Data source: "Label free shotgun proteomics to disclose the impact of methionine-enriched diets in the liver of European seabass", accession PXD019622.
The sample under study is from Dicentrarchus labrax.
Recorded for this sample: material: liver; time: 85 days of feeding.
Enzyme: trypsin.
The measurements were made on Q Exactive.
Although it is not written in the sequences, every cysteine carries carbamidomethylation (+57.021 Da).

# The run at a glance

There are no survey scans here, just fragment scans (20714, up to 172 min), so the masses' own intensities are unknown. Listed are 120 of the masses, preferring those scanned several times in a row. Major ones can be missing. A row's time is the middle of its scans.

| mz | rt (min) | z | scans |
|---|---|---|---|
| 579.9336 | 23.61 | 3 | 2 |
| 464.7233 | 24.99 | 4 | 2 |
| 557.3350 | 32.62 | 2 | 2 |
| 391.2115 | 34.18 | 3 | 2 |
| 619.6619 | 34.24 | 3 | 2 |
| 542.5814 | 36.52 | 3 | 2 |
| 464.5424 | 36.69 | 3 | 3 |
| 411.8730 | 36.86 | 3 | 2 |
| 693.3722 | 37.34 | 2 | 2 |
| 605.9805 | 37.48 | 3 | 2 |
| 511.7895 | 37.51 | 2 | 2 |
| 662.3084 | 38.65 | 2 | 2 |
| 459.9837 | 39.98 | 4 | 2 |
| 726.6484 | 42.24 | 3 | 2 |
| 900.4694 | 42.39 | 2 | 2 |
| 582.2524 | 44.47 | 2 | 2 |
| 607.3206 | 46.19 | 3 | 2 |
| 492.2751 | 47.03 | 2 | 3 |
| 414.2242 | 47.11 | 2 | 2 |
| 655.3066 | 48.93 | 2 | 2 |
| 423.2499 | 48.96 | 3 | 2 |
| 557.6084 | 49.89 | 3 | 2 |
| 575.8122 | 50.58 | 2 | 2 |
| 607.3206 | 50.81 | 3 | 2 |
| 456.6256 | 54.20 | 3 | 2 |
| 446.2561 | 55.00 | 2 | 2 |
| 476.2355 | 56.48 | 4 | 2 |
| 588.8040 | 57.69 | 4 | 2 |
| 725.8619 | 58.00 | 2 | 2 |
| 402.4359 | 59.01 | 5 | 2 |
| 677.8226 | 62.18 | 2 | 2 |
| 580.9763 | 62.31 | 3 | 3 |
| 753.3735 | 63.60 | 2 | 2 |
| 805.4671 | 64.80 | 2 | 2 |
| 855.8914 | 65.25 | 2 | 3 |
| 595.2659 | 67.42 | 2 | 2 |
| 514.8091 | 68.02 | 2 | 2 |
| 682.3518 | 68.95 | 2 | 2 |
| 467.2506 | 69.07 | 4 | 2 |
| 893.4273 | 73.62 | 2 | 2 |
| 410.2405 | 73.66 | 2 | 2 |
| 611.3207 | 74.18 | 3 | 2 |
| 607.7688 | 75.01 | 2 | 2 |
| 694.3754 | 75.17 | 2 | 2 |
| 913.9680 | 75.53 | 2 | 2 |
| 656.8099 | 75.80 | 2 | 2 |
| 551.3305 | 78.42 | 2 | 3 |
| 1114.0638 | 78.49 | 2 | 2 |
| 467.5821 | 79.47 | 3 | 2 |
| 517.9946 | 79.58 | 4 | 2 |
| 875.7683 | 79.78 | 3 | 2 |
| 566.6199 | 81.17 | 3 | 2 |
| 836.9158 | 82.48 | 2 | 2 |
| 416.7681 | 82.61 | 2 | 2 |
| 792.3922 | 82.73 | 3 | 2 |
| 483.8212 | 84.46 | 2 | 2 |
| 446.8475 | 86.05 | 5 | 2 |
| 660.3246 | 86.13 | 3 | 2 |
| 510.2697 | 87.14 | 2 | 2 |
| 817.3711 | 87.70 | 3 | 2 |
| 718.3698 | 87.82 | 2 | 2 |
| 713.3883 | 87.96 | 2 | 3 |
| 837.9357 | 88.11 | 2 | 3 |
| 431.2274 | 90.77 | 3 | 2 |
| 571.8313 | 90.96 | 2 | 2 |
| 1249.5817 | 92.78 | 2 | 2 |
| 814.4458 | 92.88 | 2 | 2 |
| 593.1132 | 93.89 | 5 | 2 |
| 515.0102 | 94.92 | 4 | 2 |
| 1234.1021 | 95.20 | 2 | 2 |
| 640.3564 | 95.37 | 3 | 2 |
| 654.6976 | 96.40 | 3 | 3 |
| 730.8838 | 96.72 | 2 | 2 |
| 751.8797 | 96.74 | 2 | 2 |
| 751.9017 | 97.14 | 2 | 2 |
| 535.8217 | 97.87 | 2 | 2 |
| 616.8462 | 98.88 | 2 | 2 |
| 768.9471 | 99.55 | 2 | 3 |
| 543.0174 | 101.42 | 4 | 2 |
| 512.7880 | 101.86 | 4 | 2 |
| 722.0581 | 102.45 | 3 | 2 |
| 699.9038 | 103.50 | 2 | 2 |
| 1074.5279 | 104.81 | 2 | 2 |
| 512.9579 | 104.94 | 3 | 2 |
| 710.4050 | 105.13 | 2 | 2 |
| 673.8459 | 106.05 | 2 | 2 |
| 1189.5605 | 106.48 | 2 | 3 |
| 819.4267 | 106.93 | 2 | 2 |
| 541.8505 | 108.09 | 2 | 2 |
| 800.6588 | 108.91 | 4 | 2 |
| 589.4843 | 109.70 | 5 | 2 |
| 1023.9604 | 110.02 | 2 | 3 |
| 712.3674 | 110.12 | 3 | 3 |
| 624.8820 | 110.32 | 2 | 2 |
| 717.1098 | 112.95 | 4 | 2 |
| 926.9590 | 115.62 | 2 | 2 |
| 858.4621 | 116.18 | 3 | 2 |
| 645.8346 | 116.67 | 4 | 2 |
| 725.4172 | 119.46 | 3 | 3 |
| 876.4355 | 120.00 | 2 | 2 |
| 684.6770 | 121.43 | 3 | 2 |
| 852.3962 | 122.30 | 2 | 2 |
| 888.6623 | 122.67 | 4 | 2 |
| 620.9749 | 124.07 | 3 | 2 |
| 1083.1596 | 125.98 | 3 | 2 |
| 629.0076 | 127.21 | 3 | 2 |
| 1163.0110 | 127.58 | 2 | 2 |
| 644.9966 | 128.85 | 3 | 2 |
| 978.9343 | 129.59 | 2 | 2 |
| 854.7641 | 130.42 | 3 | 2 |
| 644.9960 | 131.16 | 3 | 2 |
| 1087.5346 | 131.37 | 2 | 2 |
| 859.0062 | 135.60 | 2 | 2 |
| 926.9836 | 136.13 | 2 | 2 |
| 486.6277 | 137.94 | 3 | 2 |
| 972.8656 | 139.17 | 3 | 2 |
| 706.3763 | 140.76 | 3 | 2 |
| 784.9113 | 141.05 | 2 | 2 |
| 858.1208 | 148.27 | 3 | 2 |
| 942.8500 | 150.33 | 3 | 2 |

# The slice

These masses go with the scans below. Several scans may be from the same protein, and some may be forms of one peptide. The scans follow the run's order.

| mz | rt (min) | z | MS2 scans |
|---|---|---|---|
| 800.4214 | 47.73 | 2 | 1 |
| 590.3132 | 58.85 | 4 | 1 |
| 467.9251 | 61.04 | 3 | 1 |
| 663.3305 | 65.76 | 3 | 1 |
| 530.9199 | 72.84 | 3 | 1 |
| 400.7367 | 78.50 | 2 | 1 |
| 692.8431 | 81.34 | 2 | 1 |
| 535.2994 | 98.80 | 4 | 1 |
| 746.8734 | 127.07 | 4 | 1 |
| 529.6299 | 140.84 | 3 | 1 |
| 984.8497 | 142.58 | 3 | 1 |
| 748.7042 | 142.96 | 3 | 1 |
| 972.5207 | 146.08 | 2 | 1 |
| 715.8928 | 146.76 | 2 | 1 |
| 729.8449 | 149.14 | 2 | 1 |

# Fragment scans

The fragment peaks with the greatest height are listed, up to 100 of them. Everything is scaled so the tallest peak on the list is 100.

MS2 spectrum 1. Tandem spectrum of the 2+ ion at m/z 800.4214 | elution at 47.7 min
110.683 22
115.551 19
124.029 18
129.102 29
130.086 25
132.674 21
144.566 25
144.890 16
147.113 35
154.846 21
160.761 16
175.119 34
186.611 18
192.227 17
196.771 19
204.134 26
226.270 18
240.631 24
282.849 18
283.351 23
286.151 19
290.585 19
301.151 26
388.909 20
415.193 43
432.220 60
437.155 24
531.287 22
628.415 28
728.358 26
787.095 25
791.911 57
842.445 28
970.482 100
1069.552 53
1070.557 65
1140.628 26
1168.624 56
Candidate sequences:
1. REEIAEIEVVNNGK	0.99
Ion assignments: 970.482 is b8, 1070.557 is b9 isotope, 432.220 is y4, 791.911 is prec-NH3 2+, 1168.624 is b10, 1069.552 is b9, 415.193 is b3, 147.113 is y1, 129.102 is y1-H2O, 728.358 is b6, 204.134 is y2, 301.151 is y3-NH3, 1140.628 is a10, 130.086 is y1-NH3, 531.287 is y5, 286.151 is b2

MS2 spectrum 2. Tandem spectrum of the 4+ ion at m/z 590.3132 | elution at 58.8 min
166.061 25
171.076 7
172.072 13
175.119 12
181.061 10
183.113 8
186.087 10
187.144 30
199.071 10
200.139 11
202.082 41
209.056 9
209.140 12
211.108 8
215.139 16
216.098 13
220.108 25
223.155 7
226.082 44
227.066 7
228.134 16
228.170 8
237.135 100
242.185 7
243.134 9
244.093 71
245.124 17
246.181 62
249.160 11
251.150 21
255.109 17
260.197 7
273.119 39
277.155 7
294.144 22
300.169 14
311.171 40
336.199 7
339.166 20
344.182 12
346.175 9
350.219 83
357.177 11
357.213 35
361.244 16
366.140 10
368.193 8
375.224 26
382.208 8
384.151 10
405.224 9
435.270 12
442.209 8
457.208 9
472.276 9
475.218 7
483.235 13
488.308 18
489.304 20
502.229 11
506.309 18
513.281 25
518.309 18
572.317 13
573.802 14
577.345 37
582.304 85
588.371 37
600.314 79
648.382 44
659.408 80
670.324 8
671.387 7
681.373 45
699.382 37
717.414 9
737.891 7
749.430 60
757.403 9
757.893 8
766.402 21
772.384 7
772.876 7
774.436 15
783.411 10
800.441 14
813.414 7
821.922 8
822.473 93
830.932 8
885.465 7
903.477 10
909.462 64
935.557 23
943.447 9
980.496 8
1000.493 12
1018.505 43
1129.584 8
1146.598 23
Candidate sequences:
1. VHLYSVQGNTLKDEGQTIEVK	0.99
Ion assignments: 237.135 is b2, 582.304 is b5-H2O, 350.219 is b3, 600.314 is b5, 246.181 is y2, 681.373 is b6-H2O, 1018.505 is y9, 273.119 is GNT internal, 699.382 is b6, 357.213 is y3-H2O, 375.224 is y3, 513.281 is b4, 1146.598 is y10, 766.402 is y14 2+, 488.308 is y4, 255.109 is GNT-H2O internal, 774.436 is y7, 573.802 is y10 2+, 572.317 is a5, 1000.493 is y9-H2O, 344.182 is TIE internal, 209.140 is a2, 903.477 is y8, 757.403 is y7-NH3, 717.414 is y6, 821.922 is y15-NH3 2+, 228.170 is y2-H2O, 980.496 is b9-H2O, 757.893 is y14-NH3 2+, 671.387 is a6, 737.891 is y13 2+, 885.465 is y8-H2O
Looks chimeric with: ENIYAVQTLK (2+, m/z 589.82): 244.093 is b2, 260.197 is y2, 357.177 is b3, 361.244 is y3, 489.304 is y4, 588.371 is y5, 659.408 is y6, 822.473 is y7, 935.557 is y8

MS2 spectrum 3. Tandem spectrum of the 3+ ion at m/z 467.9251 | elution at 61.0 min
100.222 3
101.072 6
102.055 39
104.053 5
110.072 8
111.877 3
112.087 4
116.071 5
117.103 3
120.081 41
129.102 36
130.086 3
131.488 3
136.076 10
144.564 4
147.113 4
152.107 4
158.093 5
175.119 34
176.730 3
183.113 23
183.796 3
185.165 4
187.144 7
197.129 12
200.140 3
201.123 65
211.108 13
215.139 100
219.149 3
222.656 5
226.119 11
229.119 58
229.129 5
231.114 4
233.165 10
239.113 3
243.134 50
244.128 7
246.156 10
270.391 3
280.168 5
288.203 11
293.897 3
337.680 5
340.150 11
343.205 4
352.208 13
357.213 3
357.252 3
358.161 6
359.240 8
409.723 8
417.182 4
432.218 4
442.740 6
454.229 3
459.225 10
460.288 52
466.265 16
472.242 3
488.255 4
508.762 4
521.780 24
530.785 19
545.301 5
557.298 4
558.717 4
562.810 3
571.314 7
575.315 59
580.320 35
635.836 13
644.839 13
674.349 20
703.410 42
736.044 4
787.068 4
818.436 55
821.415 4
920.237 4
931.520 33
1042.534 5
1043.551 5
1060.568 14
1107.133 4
Candidate sequences:
1. LEVELDKDTLAR	0.99
Ion assignments: 215.139 is a2, 201.123 is EV-CO internal, 575.315 is y5, 229.119 is EV internal, 818.436 is y7, 460.288 is y4, 243.134 is b2, 703.410 is y6, 102.055 is imm. E, 580.320 is y10 2+, 175.119 is y1, 931.520 is y8, 521.780 is y9-H2O 2+, 530.785 is y9 2+, 466.265 is y8 2+, 1060.568 is y9, 635.836 is y11-H2O 2+, 211.108 is EV-H2O internal, 352.208 is y6 2+, 644.839 is y11 2+, 340.150 is EVE-H2O internal, 246.156 is y2, 359.240 is y3, 409.723 is y7 2+, 244.128 is DK internal, 571.314 is y10-H2O 2+, 358.161 is EVE internal, 158.093 is y1-NH3, 229.129 is y2-NH3, 112.087 is imm. R-NH3, 343.205 is y6-H2O 2+, 557.298 is y5-H2O, 357.213 is LDK internal, 472.242 is LDKD internal

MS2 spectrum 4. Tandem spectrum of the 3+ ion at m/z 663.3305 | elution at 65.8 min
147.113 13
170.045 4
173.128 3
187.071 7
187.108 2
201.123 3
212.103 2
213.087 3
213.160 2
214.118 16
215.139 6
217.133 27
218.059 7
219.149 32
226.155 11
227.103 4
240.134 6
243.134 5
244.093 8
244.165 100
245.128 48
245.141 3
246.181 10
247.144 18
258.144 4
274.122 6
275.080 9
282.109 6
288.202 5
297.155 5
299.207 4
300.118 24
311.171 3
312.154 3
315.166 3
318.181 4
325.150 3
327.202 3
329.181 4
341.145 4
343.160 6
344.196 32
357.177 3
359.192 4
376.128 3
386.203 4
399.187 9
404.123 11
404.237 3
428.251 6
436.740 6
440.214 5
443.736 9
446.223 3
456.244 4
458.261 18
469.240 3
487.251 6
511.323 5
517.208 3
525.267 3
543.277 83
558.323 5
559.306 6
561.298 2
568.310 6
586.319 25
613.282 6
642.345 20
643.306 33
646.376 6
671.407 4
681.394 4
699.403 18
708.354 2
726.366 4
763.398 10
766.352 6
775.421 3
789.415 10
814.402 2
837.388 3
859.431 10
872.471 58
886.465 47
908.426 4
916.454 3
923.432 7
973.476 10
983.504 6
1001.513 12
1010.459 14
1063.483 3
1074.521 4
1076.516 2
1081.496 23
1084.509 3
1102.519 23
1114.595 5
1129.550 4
Candidate sequences:
1. KEGATVLCGGEPFVPSDPK	0.99
Ion assignments: 244.165 is y2, 543.277 is y5, 245.128 is PF internal, 886.465 is y8, 643.306 is PFVPSD internal, 219.149 is FV-CO internal, 344.196 is PFV internal, 217.133 is PF-CO internal, 586.319 is b6, 300.118 is PSD internal, 1102.519 is b11, 642.345 is y6, 699.403 is b7, 247.144 is FV internal, 147.113 is y1, 404.123 is CGGE internal, 226.155 is y2-H2O, 973.476 is b10, 859.431 is b8, 789.415 is y7, 399.187 is VPSD internal, 443.736 is y8 2+, 275.080 is CGG internal, 244.093 is GGE internal, 187.071 is EG internal, 218.059 is CG internal, 274.122 is LC internal, 487.251 is b5, 568.310 is b6-H2O, 282.109 is PSD-H2O internal, 240.134 is b2-H2O, 558.323 is a6, 297.155 is b3-H2O, 671.407 is a7, 1074.521 is a11, 341.145 is GGEP internal, 359.192 is y3, 258.144 is b2, 681.394 is b7-H2O, 329.181 is GATV internal, 1129.550 is y11, 386.203 is b4, 227.103 is EP internal, 315.166 is b3, 525.267 is y5-H2O, 916.454 is b9, 201.123 is TV internal, 213.087 is DP internal, 173.128 is TV-CO internal, 469.240 is b5-H2O, 446.223 is y4, 1084.509 is b11-H2O, 213.160 is VL internal

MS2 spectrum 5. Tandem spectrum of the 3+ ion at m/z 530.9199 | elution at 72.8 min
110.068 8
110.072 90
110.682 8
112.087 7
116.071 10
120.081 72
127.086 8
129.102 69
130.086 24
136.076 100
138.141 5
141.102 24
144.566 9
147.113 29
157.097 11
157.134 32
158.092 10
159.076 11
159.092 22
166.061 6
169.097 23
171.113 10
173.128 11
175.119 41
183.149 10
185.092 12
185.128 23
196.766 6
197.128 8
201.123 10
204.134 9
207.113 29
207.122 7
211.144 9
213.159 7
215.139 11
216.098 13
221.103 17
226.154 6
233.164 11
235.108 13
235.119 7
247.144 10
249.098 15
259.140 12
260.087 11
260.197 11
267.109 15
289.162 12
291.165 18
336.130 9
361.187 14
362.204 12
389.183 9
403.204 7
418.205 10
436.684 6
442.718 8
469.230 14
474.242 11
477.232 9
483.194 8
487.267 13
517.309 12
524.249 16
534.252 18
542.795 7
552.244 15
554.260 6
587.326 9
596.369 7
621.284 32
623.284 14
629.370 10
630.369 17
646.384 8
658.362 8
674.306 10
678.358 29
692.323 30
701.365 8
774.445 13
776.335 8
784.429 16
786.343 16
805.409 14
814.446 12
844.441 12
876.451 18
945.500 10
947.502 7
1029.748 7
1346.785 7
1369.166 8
Candidate sequences:
1. YAPSGFYIASGDASGK	0.99
Ion assignments: 136.076 is imm. Y, 120.081 is imm. F, 129.102 is y1-H2O, 621.284 is y7, 692.323 is y8, 207.113 is a2, 147.113 is y1, 130.086 is y1-NH3, 291.165 is y3, 534.252 is y6, 786.343 is b7, 552.244 is PSGFY internal, 805.409 is y9, 623.284 is b6, 235.108 is b2, 216.098 is ASG internal, 362.204 is y4, 260.087 is SGD internal, 674.306 is y8-H2O, 477.232 is y5, 389.183 is PSGF internal, 204.134 is y2, 403.204 is y9 2+

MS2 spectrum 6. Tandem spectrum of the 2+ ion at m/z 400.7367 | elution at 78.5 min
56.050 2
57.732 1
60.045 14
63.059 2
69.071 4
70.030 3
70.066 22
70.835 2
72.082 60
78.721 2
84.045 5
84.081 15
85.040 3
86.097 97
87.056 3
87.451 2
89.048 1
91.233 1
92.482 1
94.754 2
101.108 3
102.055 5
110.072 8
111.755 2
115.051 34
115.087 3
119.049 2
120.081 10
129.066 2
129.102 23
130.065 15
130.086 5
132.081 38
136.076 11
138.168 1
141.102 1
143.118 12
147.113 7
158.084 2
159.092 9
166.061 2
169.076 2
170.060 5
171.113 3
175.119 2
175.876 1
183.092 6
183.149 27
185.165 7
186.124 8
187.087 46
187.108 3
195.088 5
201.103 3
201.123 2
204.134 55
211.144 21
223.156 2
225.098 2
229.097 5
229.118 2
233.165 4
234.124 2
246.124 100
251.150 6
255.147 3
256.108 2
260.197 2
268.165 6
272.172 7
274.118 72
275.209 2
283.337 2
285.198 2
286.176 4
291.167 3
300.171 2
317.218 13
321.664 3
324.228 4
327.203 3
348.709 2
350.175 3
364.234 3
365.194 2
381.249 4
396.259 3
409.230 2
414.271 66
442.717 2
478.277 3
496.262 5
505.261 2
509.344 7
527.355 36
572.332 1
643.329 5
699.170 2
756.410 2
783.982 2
Candidate sequences:
1. SWLPIGK	0.99
Ion assignments: 246.124 is a2, 86.097 is imm. L/I, 274.118 is b2, 414.271 is y4, 204.134 is y2, 527.355 is y5, 183.149 is LP-CO internal, 129.102 is y1-H2O, 70.066 is imm. P, 211.144 is LP internal, 84.081 is imm. K-NH3, 60.045 is a1, 317.218 is y3, 143.118 is IG-CO internal, 159.092 is imm. W, 186.124 is y2-H2O, 147.113 is y1, 268.165 is PIG internal, 130.086 is y1-NH3, 381.249 is LPIG internal, 324.228 is LPI internal, 171.113 is IG internal, 187.108 is y2-NH3, 396.259 is y4-H2O, 101.108 is imm. K, 300.171 is WL internal, 256.108 is b2-H2O, 348.709 is y6-NH3 2+

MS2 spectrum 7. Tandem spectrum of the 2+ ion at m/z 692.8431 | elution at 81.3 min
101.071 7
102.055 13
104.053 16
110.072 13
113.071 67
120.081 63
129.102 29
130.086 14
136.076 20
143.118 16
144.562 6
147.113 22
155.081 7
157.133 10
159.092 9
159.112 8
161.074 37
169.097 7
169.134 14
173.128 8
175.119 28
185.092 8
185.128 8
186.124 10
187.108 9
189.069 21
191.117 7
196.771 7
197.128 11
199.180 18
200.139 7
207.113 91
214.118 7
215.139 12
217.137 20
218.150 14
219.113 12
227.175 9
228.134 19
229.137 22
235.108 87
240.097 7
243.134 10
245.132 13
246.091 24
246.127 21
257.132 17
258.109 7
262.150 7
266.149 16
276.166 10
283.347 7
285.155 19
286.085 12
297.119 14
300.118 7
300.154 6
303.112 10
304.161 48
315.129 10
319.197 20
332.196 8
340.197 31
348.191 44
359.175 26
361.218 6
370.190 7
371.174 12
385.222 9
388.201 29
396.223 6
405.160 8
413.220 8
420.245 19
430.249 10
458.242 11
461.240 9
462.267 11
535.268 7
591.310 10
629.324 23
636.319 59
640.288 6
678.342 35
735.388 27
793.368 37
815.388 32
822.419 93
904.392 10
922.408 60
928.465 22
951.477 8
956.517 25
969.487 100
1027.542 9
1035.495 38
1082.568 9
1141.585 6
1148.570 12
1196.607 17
Candidate sequences:
1. GMGGLFSVSETTAK	0.99
Ion assignments: 969.487 is y9, 822.419 is y8, 120.081 is imm. F, 636.319 is y6, 348.191 is LFS internal, 161.074 is a2, 129.102 is y1-H2O, 735.388 is y7, 359.175 is MGGL internal, 246.091 is b3, 147.113 is y1, 189.069 is b2, 319.197 is y3, 228.134 is GGL internal, 420.245 is y4, 1196.607 is y12, 104.053 is imm. M, 130.086 is y1-NH3, 218.150 is y2, 102.055 is imm. E, 303.112 is b4, 1082.568 is y10, 951.477 is y9-H2O, 200.139 is y2-H2O

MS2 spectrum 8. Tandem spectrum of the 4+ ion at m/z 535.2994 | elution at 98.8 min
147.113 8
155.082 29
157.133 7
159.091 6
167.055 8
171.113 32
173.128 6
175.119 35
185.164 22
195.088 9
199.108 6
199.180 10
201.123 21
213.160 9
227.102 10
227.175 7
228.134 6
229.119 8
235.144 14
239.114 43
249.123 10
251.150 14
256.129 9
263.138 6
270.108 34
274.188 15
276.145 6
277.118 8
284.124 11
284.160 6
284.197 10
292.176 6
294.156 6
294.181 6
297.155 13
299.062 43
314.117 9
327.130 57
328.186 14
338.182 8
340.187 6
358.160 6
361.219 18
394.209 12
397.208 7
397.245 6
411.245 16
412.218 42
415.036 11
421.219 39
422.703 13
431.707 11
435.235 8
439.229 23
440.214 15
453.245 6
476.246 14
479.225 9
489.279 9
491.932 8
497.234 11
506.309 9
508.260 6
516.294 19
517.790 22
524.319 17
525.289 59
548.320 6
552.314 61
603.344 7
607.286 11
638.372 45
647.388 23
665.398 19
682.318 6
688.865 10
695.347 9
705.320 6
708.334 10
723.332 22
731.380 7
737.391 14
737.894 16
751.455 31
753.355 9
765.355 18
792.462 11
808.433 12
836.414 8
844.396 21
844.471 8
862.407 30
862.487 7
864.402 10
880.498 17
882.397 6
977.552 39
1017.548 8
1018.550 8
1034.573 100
Candidate sequences:
1. HTVTLIPGDGIGPELLNHVR	0.99
Ion assignments: 1034.573 is y9, 552.314 is b5, 525.289 is y4, 327.130 is PGDG internal, 638.372 is y5, 239.114 is b2, 977.552 is y8, 421.219 is b4-H2O, 175.119 is y1, 270.108 is PGD internal, 751.455 is y6, 155.082 is PG internal, 439.229 is b4, 647.388 is b6-H2O, 517.790 is y9 2+, 201.123 is TV internal, 665.398 is b6, 524.319 is a5, 880.498 is y7, 411.245 is y3, 737.894 is y14 2+ isotope, 274.188 is y2, 440.214 is PGDGI internal, 737.391 is y14 2+, 497.234 is PGDGIG internal, 284.124 is GPE internal, 227.102 is PE internal, 688.865 is y13 2+, 199.180 is LI-CO internal, 489.279 is y8 2+, 491.932 is y14 3+, 1018.550 is y9-NH3 isotope, 338.182 is b3, 1017.548 is y9-NH3, 227.175 is LI internal, 862.487 is y7-H2O, 397.208 is IGPE internal, 228.134 is LN internal, 173.128 is TV-CO internal, 340.187 is PEL internal, 199.108 is PE-CO internal, 508.260 is y4-NH3
Looks chimeric with: AVLVDLEPGTMDSVR (3+, m/z 534.61): 171.113 is b2, 284.197 is b3, 361.219 is y3, 476.246 is y4, 607.286 is y5, 708.334 is y6, 765.355 is y7, 862.407 is y8

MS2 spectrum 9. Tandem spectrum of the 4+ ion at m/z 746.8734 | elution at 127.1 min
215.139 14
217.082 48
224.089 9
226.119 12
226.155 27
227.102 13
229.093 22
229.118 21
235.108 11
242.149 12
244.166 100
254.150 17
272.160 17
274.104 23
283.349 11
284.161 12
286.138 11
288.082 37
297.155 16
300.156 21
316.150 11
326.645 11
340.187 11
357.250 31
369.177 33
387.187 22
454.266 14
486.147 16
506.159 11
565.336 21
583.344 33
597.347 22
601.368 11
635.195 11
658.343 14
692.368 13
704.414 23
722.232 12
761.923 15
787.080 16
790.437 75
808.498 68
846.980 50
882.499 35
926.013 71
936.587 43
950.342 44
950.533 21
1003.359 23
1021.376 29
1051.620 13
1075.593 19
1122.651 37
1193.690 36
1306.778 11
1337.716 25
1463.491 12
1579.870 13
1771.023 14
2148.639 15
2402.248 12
Candidate sequences:
1. TDDGDMSLDALSALGDTLAADKPKPELPK	0.99
Ion assignments: 244.166 is y2, 790.437 is y15 2+, 926.013 is y18 2+, 808.498 is y7, 846.980 is y16 2+, 217.082 is b2, 950.342 is b9, 936.587 is y8, 1122.651 is y10, 288.082 is DDG internal, 1193.690 is y11, 882.499 is y17 2+, 583.344 is y5, 357.250 is y3, 1021.376 is b10, 226.155 is y2-H2O, 274.104 is GDT internal, 1003.359 is b10-H2O, 704.414 is y13 2+, 387.187 is SLDA internal, 597.347 is y11 2+, 229.118 is LD internal, 300.156 is LDA internal, 565.336 is y5-H2O, 1075.593 is y21 2+, 254.150 is ALS-H2O internal, 272.160 is ALS internal, 486.147 is b5-H2O, 761.923 is y14 2+, 215.139 is TL internal, 1051.620 is y9, 1579.870 is y15, 227.102 is PE internal, 722.232 is b7, 242.149 is ALG internal, 316.150 is SLD internal, 340.187 is PEL internal, 1306.778 is y12, 286.138 is LGD internal, 635.195 is b6

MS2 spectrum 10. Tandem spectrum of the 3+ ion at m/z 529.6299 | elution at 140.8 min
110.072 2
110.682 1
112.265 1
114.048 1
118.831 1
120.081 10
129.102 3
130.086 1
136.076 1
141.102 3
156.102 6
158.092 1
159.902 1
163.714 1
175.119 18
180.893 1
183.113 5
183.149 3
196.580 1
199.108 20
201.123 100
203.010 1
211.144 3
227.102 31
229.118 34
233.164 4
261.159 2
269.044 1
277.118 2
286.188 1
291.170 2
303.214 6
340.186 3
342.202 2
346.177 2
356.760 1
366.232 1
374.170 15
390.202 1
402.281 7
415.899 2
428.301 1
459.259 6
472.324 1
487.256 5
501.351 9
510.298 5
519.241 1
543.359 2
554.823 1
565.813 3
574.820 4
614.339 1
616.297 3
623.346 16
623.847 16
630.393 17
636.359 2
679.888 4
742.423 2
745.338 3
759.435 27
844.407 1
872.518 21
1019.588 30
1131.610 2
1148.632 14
Candidate sequences:
1. DILPEFLEEVVKR	0.99
Ion assignments: 201.123 is a2, 229.118 is b2, 227.102 is PE internal, 1019.588 is y8, 759.435 is y6, 872.518 is y7, 199.108 is PE-CO internal, 175.119 is y1, 630.393 is y5, 623.847 is y10 2+ isotope, 623.346 is y10 2+, 374.170 is PEF internal, 1148.632 is y9, 120.081 is imm. F, 501.351 is y4, 402.281 is y3, 303.214 is y2, 510.298 is y8 2+, 487.256 is LPEF internal, 233.164 is FL-CO internal, 679.888 is y11 2+, 574.820 is y9 2+, 565.813 is y9-H2O 2+, 183.149 is LP-CO internal, 211.144 is LP internal, 340.186 is LPE internal, 745.338 is PEFLEE internal, 616.297 is PEFLE internal, 277.118 is EF internal, 261.159 is FL internal, 342.202 is b3, 1131.610 is y9-NH3, 415.899 is y10 3+, 519.241 is EFLE internal, 614.339 is y10-H2O 2+, 158.092 is y1-NH3, 390.202 is EFL internal, 286.188 is y2-NH3

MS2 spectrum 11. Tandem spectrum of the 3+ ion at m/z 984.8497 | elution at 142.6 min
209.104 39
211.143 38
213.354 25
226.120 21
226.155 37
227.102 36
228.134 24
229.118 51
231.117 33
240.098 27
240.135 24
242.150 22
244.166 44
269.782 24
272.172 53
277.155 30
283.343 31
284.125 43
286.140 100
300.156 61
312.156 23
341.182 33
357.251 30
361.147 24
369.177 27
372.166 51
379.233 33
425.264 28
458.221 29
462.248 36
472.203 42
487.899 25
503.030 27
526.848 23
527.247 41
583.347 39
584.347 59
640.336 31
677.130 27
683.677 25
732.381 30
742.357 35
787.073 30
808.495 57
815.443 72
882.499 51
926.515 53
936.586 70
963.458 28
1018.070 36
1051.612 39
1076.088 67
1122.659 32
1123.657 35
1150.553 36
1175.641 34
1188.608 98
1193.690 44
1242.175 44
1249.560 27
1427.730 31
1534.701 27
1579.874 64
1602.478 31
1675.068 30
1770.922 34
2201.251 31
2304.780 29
Candidate sequences:
1. ADLGDMSLDALSALGDTLAADKPKPELPK	0.99
Ion assignments: 286.140 is DLG internal, 936.586 is y8, 1579.874 is y15, 300.156 is b3, 808.495 is y7, 882.499 is y17 2+, 244.166 is y2, 1193.690 is y11, 472.203 is b5, 583.347 is y5, 1051.612 is y9, 226.155 is y2-H2O, 1018.070 is y20 2+, 1123.657 is y10 isotope, 1175.641 is y23 2+, 341.182 is DKP internal, 1122.659 is y10, 357.251 is y3, 242.150 is ALG internal

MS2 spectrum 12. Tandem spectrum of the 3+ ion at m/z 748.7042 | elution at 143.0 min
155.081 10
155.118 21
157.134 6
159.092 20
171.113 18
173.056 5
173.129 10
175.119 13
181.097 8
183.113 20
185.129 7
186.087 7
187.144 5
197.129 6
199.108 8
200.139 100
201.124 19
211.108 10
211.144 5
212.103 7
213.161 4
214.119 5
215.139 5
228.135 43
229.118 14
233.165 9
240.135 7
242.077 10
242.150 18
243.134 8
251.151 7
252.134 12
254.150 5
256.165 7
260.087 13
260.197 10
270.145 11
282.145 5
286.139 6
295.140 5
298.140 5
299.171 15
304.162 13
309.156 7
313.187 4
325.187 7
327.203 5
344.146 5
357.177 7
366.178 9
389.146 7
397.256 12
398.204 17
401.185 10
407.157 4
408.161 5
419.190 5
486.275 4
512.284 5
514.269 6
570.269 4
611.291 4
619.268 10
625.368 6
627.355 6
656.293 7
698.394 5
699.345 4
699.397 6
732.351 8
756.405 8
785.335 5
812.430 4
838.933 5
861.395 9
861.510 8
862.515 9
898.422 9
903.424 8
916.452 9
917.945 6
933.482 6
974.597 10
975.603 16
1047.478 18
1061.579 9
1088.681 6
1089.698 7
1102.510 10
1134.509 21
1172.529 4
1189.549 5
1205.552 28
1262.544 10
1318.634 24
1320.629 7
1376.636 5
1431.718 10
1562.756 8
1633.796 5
Candidate sequences:
1. NIANPTAMLLASCMMLDHLK	0.99
Ion assignments: 200.139 is a2, 228.135 is b2, 1205.552 is y10, 1318.634 is y11, 1134.509 is y9, 1047.478 is y8, 299.171 is b3, 397.256 is y3, 252.134 is PTA-H2O internal, 270.145 is PTA internal, 1431.718 is y12, 211.108 is b2-NH3, 401.185 is PTAM internal, 260.197 is y2, 366.178 is LDH internal, 916.452 is y16 2+, 1562.756 is y13, 756.405 is y6, 625.368 is y5, 514.269 is PTAML internal, 627.355 is PTAMLL internal, 512.284 is y4, 1633.796 is y14, 282.145 is b3-NH3, 313.187 is y5 2+

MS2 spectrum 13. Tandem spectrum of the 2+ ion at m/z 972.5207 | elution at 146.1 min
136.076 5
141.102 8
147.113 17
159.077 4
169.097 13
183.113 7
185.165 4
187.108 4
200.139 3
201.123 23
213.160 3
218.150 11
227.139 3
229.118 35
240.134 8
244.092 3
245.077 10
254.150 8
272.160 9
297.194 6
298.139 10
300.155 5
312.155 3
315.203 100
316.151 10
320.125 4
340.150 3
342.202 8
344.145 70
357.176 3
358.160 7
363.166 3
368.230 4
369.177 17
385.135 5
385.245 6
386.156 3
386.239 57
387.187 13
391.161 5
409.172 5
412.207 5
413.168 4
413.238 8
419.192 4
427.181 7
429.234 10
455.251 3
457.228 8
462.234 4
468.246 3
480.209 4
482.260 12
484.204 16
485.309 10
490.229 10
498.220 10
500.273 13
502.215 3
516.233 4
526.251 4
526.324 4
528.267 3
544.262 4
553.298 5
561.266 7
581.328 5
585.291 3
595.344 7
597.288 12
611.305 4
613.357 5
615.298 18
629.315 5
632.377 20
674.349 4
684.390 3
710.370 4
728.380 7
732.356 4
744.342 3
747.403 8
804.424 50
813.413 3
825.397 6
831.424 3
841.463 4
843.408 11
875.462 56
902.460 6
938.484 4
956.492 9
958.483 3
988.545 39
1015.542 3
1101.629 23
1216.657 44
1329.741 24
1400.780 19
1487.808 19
Candidate sequences:
1. VEDLSALDLLAGDFVAPAK	0.99
Ion assignments: 315.203 is y3, 344.145 is b3, 386.239 is y4, 875.462 is y9, 804.424 is y8, 1216.657 is y12, 988.545 is y10, 229.118 is b2, 1329.741 is y13, 201.123 is a2, 1101.629 is y11, 632.377 is y6, 1487.808 is y15, 1400.780 is y14, 615.298 is b6, 147.113 is y1, 387.187 is DLSA internal, 169.097 is AP internal, 597.288 is b6-H2O, 843.408 is b8, 218.150 is y2, 245.077 is ED internal, 316.151 is a3, 429.234 is a4, 485.309 is y5, 272.160 is LSA internal, 956.492 is b9, 240.134 is APA internal, 413.238 is ALDL internal, 141.102 is AP-CO internal, 342.202 is LDL internal, 747.403 is y7, 254.150 is LSA-H2O internal, 457.228 is b4, 358.160 is EDL internal, 728.380 is b7, 297.194 is y3-H2O, 385.245 is LSAL internal, 825.397 is b8-H2O, 300.155 is ALD internal, 391.161 is AGDF internal, 938.484 is b9-H2O, 544.262 is b5, 159.077 is SA internal, 526.251 is b5-H2O, 368.230 is y4-H2O, 710.370 is b7-H2O, 419.192 is GDFV internal, 320.125 is GDF internal, 200.139 is y2-H2O, 357.176 is LAGD internal, 244.092 is AGD internal, 340.150 is EDL-H2O internal

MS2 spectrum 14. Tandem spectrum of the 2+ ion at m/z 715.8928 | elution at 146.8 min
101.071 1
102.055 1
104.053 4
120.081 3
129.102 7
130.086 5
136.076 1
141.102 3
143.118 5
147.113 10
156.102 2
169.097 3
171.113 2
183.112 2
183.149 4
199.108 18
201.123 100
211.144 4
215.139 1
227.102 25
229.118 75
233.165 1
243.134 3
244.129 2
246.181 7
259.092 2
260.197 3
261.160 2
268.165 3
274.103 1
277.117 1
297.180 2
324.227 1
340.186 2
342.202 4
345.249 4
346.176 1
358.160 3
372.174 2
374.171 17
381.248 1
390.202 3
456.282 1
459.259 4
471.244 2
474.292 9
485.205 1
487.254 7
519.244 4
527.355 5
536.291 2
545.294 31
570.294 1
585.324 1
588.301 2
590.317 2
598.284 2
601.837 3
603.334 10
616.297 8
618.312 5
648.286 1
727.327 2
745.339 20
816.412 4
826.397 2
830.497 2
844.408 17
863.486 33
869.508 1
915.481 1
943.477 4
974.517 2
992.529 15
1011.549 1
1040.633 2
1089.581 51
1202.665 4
Compared with scan 10, the neutral mass is about 156.10 Da lighter. Shared peaks include scan 10's b2 and b3. Moved by the same mass: that scan's y2 to 147.113 (y1 here), y3 to 246.181 (y2 here), y4 to 345.249 (y3 here), y5 to 474.292 (y4 here), y6 to 603.334 (y5 here).
Candidate sequences:
1. DILPEFLEEVVK	0.99
Ion assignments: 201.123 is a2, 229.118 is b2, 1089.581 is y9, 863.486 is y7, 545.294 is y9 2+, 227.102 is PE internal, 745.339 is PEFLEE internal, 199.108 is PE-CO internal, 374.171 is PEF internal, 992.529 is y8, 147.113 is y1, 603.334 is y5, 474.292 is y4, 616.297 is PEFLE internal, 487.254 is LPEF internal, 129.102 is y1-H2O, 246.181 is y2, 130.086 is y1-NH3, 345.249 is y3, 183.149 is LP-CO internal, 519.244 is EFLE internal, 342.202 is b3, 211.144 is LP internal, 1202.665 is y10, 601.837 is y10 2+, 390.202 is EFL internal, 358.160 is EEV internal, 243.134 is LE internal, 120.081 is imm. F, 471.244 is LEEV internal, 372.174 is LEE internal, 259.092 is EE internal, 536.291 is y9-H2O 2+, 261.160 is FL internal, 974.517 is y8-H2O, 340.186 is LPE internal, 233.165 is FL-CO internal, 456.282 is y4-H2O, 215.139 is LE-CO internal, 585.324 is y5-H2O, 277.117 is EF internal, 102.055 is imm. E, 324.227 is ILP internal

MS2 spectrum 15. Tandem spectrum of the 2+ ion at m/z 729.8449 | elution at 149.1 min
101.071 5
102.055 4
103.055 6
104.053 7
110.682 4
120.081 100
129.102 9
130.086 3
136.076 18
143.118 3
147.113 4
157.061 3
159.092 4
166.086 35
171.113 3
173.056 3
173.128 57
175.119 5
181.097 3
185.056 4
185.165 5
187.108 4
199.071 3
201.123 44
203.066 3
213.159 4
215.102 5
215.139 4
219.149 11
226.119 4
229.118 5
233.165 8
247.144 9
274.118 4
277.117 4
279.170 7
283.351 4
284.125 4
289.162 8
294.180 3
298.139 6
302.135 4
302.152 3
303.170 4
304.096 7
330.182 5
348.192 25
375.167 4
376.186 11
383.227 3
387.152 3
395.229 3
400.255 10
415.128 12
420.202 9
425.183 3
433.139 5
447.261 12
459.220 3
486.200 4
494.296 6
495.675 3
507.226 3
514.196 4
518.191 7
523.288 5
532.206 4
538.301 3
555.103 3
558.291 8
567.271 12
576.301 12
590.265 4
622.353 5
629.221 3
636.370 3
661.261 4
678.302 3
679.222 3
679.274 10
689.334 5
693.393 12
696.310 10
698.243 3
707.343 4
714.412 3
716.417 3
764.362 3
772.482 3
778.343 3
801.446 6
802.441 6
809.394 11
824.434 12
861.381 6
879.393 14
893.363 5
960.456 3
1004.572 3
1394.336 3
Candidate sequences:
1. TVFVEMGDVDSLF	0.99
Ion assignments: 120.081 is imm. F, 173.128 is a2, 201.123 is b2, 166.086 is y1, 348.192 is b3, 879.393 is b8, 576.301 is b5, 447.261 is b4, 376.186 is FVE internal, 219.149 is VF-CO internal, 247.144 is VF internal, 558.291 is b5-H2O, 279.170 is y2, 104.053 is imm. M, 304.096 is MGD internal, 861.381 is b8-H2O, 433.139 is EMGD internal, 215.102 is DV internal, 689.334 is b6-H2O, 330.182 is b3-H2O, 229.118 is VE internal, 185.056 is DS-H2O internal, 707.343 is b6, 187.108 is DV-CO internal, 302.135 is VDS internal, 102.055 is imm. E, 284.125 is VDS-H2O internal, 960.456 is b9-H2O, 764.362 is b7, 173.056 is GD internal, 387.152 is GDVD internal, 507.226 is FVEM internal, 203.066 is DS internal

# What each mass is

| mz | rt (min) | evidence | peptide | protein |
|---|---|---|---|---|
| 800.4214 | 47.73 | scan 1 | REEIAEIEVVNNGK | Aldehyde dehydrogenase 9 family, member A1b (A0A8P4KI66) |
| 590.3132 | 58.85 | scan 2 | VHLYSVQGNTLKDEGQTIEVK | WDR1 |
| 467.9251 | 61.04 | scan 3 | LEVELDKDTLAR | afg3l2 |
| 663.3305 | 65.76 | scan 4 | KEGATVLCGGEPFVPSDPK | Aldehyde dehydrogenase 9 family, member A1b (A0A8P4KI66) |
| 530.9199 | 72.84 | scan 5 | YAPSGFYIASGDASGK | WDR1 |
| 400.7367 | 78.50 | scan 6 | SWLPIGK | stard10 |
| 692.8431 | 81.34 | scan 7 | GMGGLFSVSETTAK | afg3l2 |
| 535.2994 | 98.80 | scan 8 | HTVTLIPGDGIGPELLNHVR | idh3g |
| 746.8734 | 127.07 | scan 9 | TDDGDMSLDALSALGDTLAADKPKPELPK | cast |
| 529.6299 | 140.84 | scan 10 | DILPEFLEEVVKR | Aldehyde dehydrogenase 9 family, member A1b (A0A8P4KI66) |
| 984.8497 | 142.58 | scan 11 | ADLGDMSLDALSALGDTLAADKPKPELPK | cast |
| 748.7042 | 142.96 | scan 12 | NIANPTAMLLASCMMLDHLK | idh3g |
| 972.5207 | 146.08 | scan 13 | VEDLSALDLLAGDFVAPAK | cast |
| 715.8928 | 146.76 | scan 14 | DILPEFLEEVVK | Aldehyde dehydrogenase 9 family, member A1b (A0A8P4KI66) |
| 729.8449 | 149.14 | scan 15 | TVFVEMGDVDSLF | Aldehyde dehydrogenase 9 family, member A1b (A0A8P4KI66) |

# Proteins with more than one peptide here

- Scans 1, 4, 10, 14 and 15: 5 peptides of Aldehyde dehydrogenase 9 family, member A1b (A0A8P4KI66). These scans cover residues 111-124, 351-363, 400-418 and 534-546 of its 546 residues.
- Scans 2 and 5: 2 peptides of WD repeat-containing protein 1 (WDR1, E6ZG03). These scans cover residues 66-81 and 475-495 of its 612 residues.
- Scans 3 and 7: 2 peptides of AAA+ ATPase domain-containing protein (afg3l2, A0A8P4KQC7). These scans cover residues 283-296 and 495-506 of its 803 residues.
- Scans 8 and 12: 2 peptides of Isocitrate dehydrogenase [NAD] subunit, mitochondrial (idh3g, A0A8P4JWD1). These scans cover residues 57-76 and 324-343 of its 396 residues.
- Scans 9, 11 and 13: 3 peptides of Calpastatin (cast, A0A8C4INJ2). These scans cover residues 548-576, 716-744 and 832-850 of its 1242 residues.